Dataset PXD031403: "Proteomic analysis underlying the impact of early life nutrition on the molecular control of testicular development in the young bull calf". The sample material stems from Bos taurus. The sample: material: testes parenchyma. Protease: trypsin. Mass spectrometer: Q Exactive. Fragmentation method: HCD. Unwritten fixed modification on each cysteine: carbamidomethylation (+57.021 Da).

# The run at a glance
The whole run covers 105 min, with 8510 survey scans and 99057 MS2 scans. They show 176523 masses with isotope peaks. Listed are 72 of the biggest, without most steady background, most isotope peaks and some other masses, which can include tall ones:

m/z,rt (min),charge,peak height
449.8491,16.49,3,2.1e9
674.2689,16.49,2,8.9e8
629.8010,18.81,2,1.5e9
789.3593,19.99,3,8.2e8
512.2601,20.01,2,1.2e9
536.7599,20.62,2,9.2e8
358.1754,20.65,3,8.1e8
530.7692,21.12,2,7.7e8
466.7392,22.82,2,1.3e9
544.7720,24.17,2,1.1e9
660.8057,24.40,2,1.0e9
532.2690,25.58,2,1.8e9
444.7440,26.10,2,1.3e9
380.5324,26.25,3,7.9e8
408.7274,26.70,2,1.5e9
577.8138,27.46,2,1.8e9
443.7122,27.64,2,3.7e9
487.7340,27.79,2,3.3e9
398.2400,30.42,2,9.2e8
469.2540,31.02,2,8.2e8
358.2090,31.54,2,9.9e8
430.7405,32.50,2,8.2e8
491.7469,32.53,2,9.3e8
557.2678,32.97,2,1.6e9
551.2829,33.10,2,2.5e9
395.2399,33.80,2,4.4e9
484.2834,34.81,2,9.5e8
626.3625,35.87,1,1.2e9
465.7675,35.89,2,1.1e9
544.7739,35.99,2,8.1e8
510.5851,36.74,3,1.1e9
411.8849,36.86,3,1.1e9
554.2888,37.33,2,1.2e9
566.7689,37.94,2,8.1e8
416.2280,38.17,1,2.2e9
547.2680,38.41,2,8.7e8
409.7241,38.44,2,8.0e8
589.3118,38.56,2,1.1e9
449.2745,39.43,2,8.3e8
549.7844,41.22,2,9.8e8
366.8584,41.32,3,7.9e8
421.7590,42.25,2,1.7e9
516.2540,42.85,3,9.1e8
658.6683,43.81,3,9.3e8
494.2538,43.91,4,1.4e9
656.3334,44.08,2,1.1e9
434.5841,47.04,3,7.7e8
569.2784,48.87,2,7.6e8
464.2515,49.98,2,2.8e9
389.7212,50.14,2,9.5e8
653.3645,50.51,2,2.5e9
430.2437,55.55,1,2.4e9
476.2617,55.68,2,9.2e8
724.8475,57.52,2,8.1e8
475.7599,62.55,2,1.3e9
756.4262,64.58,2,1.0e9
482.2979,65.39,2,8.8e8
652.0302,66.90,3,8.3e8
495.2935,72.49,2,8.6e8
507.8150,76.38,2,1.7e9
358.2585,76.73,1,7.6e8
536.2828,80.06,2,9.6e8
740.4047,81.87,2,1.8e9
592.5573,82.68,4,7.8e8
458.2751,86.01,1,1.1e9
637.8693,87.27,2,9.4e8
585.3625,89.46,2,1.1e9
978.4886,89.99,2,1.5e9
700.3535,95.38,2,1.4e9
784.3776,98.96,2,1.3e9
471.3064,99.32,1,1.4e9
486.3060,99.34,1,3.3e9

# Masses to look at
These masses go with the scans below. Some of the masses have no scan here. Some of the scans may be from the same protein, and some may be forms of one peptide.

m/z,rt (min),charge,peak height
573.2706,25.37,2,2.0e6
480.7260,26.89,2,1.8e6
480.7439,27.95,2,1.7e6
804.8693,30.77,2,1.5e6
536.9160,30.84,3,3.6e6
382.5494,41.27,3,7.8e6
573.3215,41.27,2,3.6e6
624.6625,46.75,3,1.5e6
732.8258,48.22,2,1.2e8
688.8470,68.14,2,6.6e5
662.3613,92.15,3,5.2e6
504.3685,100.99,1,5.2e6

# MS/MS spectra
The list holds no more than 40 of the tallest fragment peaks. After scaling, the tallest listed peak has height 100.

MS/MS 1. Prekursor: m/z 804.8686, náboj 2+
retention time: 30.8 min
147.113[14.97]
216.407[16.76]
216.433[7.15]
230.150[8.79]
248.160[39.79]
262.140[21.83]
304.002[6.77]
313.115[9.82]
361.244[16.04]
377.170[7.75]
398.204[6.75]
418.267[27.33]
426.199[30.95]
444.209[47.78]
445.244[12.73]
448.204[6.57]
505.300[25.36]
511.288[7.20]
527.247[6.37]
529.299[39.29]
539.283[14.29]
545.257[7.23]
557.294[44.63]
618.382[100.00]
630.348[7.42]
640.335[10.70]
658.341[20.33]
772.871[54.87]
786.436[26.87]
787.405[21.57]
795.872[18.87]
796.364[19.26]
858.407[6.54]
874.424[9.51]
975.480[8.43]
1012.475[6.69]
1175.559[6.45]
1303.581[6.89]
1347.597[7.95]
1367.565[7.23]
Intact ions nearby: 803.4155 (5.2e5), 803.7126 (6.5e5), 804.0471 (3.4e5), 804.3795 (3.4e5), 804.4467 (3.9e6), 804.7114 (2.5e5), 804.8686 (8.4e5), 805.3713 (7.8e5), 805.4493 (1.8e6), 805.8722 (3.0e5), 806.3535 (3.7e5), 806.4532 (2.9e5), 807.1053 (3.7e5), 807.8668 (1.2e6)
Annotated peaks: 147.113 = y1; 262.140 = y2; 377.170 = y3; 448.204 = y4; 511.288 = b5-CH4SO; 772.871 = prec-CH4SO^2+; 795.872 = prec-H2O^2+; 796.364 = prec-NH3^2+; 1347.597 = b12; 1367.565 = y12
Proposed peptide: KLGEM[Oxidation]WNNTAADDK
Probability correct: 0.90
From: High mobility group protein B1 (HMGB1, P10103)

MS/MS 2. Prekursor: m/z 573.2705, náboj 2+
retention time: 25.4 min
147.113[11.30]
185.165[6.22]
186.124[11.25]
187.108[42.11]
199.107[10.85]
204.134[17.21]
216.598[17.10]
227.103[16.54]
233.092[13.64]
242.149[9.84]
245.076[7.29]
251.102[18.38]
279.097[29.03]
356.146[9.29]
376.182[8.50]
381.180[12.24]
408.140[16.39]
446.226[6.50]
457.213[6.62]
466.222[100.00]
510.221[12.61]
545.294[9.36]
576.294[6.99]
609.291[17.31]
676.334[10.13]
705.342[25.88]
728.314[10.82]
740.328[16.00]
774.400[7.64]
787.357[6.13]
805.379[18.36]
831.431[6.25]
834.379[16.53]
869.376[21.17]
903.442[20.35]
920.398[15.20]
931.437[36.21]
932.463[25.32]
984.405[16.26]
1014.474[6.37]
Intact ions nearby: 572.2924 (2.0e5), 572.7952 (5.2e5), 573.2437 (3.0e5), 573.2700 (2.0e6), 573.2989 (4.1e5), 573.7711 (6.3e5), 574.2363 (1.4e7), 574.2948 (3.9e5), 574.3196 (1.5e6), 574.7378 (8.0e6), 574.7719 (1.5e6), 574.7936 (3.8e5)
Annotated peaks: 147.113 = y1; 186.124 = y2-H2O; 187.108 = a2; 199.107 = internal-PE-CO; 204.134 = y2; 227.103 = internal-PE; 356.146 = internal-PEE; 376.182 = y4; 457.213 = y9-H2O^2+; 466.222 = y9^2+; 576.294 = y6; 705.342 = y7; 834.379 = y8; 931.437 = y9
Proposed peptide: DVPEETVGDGK
Probability correct: 0.99
From: ATP-dependent RNA helicase (DDX18, F1N533)
Probably co-isolated: YDEMVESM[Oxidation]K/2 at m/z 574.24, with 279.097 = b2; 381.180 = y3; 408.140 = b3; 510.221 = y4; 609.291 = y5; 740.328 = y6; 869.376 = y7; 984.405 = y8

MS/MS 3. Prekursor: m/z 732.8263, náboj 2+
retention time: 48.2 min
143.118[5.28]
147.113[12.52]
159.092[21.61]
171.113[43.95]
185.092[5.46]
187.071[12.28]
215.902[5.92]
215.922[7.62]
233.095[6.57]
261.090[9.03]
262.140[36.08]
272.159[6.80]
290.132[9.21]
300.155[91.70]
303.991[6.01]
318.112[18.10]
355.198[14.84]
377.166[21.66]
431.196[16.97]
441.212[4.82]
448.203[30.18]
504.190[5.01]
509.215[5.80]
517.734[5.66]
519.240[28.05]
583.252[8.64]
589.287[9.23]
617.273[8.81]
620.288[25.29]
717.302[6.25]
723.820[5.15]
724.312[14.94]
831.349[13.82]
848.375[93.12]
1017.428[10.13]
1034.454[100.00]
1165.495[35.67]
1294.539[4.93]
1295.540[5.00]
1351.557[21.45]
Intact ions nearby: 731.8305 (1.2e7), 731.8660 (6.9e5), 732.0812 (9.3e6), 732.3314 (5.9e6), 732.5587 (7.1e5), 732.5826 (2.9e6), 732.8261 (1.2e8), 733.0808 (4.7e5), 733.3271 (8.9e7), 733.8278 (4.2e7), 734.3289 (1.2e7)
Relative to scan 1, the neutral mass is about 144.08 Da lighter. The peaks in common include that scan's y1, y2, y3 and y4.
Annotated peaks: 143.118 = a2; 147.113 = y1; 159.092 = immonium W; 171.113 = b2; 187.071 = internal-GE; 233.095 = internal-EM-CO; 261.090 = internal-EM; 262.140 = y2; 272.159 = a3; 300.155 = b3; 318.112 = internal-GEM; 377.166 = y3; 431.196 = b4; 448.203 = y4; 504.190 = internal-GEMW; 509.215 = y9-NH3^2+; 517.734 = y9^2+; 519.240 = y5; 583.252 = y10^2+; 617.273 = b5; 620.288 = y6; 717.302 = y7-NH3; 723.820 = prec-H2O^2+; 724.312 = prec-NH3^2+; 831.349 = y8-NH3; 848.375 = y8; 1034.454 = y9; 1165.495 = y10; 1294.539 = y11; 1295.540 = y11 iso1; 1351.557 = y12
Proposed peptide: LGEMWNNTAADDK
Probability correct: 0.99
From: High mobility group protein B1 (HMGB1, P10103)

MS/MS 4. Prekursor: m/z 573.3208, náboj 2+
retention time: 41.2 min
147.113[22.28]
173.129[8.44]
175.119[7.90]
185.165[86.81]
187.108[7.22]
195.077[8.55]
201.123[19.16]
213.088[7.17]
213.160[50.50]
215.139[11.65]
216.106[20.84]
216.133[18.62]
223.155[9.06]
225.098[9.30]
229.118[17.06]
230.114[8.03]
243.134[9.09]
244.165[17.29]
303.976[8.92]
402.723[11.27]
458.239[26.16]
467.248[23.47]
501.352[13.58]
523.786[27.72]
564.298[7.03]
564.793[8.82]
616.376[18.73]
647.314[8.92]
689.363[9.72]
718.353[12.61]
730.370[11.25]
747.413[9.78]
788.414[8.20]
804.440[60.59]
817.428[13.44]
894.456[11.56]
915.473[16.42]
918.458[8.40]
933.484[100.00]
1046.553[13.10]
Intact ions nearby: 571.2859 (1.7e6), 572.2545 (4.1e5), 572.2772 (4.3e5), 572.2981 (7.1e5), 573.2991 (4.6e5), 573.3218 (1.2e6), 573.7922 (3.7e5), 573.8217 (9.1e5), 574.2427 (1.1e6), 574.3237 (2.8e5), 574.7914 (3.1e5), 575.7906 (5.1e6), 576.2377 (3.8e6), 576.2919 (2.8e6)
Annotated peaks: 147.113 = y1; 185.165 = a2; 213.160 = b2; 215.139 = internal-LE-CO; 243.134 = internal-LE; 402.723 = y7^2+; 458.239 = y8-H2O^2+; 467.248 = y8^2+; 501.352 = y4; 523.786 = y9^2+; 616.376 = y5; 747.413 = y6; 804.440 = y7; 915.473 = y8-H2O; 933.484 = y8; 1046.553 = y9
Proposed peptide: VLEGMDVVRK
Probability correct: 0.99
From: Peptidyl-prolyl cis-trans isomerase B (PPIB, P80311)

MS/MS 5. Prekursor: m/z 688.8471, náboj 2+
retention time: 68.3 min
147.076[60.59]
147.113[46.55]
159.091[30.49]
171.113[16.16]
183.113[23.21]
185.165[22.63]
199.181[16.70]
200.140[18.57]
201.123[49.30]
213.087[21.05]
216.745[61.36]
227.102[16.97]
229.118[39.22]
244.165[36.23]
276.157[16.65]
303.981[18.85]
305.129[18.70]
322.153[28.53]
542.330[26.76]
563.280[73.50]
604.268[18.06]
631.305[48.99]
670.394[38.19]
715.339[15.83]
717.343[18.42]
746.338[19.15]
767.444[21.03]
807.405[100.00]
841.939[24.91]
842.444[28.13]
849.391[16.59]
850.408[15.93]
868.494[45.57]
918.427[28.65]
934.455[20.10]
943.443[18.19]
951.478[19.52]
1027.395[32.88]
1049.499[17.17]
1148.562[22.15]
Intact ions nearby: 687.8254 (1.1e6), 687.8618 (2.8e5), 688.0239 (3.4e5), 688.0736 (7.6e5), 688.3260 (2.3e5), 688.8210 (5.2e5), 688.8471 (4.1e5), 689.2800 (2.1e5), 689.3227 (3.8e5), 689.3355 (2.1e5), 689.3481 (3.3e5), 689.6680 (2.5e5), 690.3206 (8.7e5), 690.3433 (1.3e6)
Annotated peaks: 147.113 = y1; 201.123 = a2; 229.118 = b2; 563.280 = y5; 807.405 = y7; 918.427 = y8-NH3; 1049.499 = y9; 1148.562 = y10
Proposed peptide: EVVNQPFPFGDK
Probability correct: 0.90
From: Inositol 1,4,5-trisphosphate-gated calcium channel ITPR2 (ITPR2, Q8WN96)

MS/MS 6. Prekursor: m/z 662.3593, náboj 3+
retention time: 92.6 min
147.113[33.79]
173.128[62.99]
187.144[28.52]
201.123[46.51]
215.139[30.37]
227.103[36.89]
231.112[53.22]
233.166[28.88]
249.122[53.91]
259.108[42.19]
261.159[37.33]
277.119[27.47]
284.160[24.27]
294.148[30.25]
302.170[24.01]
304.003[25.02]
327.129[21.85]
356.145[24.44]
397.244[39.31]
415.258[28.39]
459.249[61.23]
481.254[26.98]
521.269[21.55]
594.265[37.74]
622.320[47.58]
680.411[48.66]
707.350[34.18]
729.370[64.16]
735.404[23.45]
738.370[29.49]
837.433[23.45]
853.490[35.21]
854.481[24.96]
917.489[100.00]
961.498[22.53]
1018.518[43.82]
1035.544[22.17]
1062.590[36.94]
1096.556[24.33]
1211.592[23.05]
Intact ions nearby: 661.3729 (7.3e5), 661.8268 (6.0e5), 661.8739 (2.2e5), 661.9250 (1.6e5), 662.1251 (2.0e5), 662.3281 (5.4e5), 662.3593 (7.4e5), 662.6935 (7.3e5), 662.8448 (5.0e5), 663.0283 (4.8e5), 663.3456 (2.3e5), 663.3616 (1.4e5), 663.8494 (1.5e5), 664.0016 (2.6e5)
Annotated peaks: 147.113 = y1; 173.128 = a2; 201.123 = b2; 277.119 = y2-NH3; 284.160 = b3-H2O; 294.148 = y2; 302.170 = b3; 327.129 = internal-PGDG; 397.244 = b4-H2O; 415.258 = b4; 481.254 = y9^2+; 622.320 = y6; 729.370 = y15^2+; 735.404 = y7; 961.498 = y9; 1018.518 = y10
Proposed peptide: TVTLIPGDGIGPEISAAVM[Oxidation]K
Probability correct: 0.99
From: Isocitrate dehydrogenase [NAD] subunit alpha, mitochondrial (IDH3A, P41563)

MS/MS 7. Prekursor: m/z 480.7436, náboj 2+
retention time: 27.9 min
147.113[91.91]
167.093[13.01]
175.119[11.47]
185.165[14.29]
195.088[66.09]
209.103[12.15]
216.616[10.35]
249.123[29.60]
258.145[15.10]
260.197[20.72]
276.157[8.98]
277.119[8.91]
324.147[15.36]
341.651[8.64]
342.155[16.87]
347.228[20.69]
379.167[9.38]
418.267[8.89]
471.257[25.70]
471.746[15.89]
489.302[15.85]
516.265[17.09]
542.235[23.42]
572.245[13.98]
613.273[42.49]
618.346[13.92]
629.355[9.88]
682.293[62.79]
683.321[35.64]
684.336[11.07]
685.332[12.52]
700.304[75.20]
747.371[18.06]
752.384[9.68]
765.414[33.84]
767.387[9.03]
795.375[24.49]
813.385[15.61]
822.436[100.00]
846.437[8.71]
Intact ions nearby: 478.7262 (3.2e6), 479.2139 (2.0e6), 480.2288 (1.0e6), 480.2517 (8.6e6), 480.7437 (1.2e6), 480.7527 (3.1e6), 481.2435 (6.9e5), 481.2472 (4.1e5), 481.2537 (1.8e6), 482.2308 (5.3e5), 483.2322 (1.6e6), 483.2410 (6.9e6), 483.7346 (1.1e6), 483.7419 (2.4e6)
Annotated peaks: 147.113 = y1; 209.103 = b2; 258.145 = y2-H2O; 276.157 = y2; 572.245 = b5; 685.332 = b6; 752.384 = y6
Proposed peptide: HADTFLEK
Probability correct: 0.99
From: Inositol 1,4,5-trisphosphate-gated calcium channel ITPR2 (ITPR2, Q8WN96)

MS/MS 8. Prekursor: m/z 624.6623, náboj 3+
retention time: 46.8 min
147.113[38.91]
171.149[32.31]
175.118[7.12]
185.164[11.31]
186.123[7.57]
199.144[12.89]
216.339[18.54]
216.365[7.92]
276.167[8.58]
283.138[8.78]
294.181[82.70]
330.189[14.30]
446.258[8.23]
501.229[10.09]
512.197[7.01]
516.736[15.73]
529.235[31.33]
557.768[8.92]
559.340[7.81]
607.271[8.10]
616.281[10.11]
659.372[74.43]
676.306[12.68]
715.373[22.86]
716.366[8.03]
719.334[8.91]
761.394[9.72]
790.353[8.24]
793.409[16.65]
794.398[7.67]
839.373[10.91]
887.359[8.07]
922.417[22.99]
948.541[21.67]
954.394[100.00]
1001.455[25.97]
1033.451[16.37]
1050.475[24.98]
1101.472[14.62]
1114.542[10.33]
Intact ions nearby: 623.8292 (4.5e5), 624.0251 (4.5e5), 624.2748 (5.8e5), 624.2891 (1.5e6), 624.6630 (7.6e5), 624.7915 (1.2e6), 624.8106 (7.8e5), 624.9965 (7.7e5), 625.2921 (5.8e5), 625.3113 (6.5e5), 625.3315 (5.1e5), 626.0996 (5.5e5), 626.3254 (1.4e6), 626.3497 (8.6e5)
Annotated peaks: 147.113 = y1; 330.189 = y6^2+; 501.229 = b10^2+; 557.768 = b11^2+; 659.372 = y6; 790.353 = b8; 1001.455 = b10; 1114.542 = b11
Proposed peptide: ATSGTKEDPNLVPSITNK
Probability correct: 0.90
From: Cytochrome c oxidase subunit 5B, mitochondrial (COX5B, P00428)

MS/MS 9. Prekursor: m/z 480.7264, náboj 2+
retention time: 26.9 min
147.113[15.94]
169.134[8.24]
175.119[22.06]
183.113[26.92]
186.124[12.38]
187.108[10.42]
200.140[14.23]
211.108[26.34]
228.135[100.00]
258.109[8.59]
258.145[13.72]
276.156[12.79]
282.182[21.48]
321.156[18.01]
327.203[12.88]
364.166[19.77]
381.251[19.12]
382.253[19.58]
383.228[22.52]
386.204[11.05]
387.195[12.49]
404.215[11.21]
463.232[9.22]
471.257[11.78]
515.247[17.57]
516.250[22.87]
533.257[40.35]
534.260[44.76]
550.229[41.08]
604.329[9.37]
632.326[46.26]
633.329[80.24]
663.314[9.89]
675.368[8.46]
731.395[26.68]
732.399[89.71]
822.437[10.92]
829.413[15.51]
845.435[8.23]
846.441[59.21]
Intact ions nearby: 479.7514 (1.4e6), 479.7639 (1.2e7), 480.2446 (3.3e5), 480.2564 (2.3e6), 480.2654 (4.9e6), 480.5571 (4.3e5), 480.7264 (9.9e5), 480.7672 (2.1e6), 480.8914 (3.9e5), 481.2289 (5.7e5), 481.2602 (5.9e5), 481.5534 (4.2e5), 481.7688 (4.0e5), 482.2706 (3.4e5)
Annotated peaks: 147.113 = y1; 186.124 = y2-H2O; 187.108 = a2; 364.166 = y3; 550.229 = y5; 663.314 = y6
Proposed peptide: DVT[Dehydrated]IADCGK
Probability correct: 0.25
Could also be: D[Dehydrated]VTIADCGK (0.15); another sequence or form (0.60)
From: Peptidyl-prolyl cis-trans isomerase B (PPIB, P80311), if the peptide is right

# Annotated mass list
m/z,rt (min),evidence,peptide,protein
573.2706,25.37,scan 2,DVPEETVGDGK,DDX18
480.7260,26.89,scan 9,DVT[Dehydrated]IADCGK (only a guess),"PPIB, if the peptide is right"
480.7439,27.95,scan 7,HADTFLEK,ITPR2
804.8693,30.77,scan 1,KLGEM[Oxidation]WNNTAADDK,HMGB1
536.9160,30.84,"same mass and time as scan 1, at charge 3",KLGEM[Oxidation]WNNTAADDK,HMGB1
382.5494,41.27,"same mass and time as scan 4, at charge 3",VLEGMDVVRK,PPIB
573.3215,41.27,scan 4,VLEGMDVVRK,PPIB
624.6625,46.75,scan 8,ATSGTKEDPNLVPSITNK,COX5B
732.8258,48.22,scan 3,LGEMWNNTAADDK,HMGB1
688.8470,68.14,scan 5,EVVNQPFPFGDK,ITPR2
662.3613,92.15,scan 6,TVTLIPGDGIGPEISAAVM[Oxidation]K,IDH3A
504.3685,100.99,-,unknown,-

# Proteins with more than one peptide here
- Scans 1 and 3: 2 peptides of High mobility group protein B1 (HMGB1, P10103). These scans cover residues 128-141 of its 215 residues.
- Scans 5 and 7: 2 peptides of Inositol 1,4,5-trisphosphate-gated calcium channel ITPR2 (ITPR2, Q8WN96). These scans cover residues 844-855 and 1470-1477 of its 2701 residues.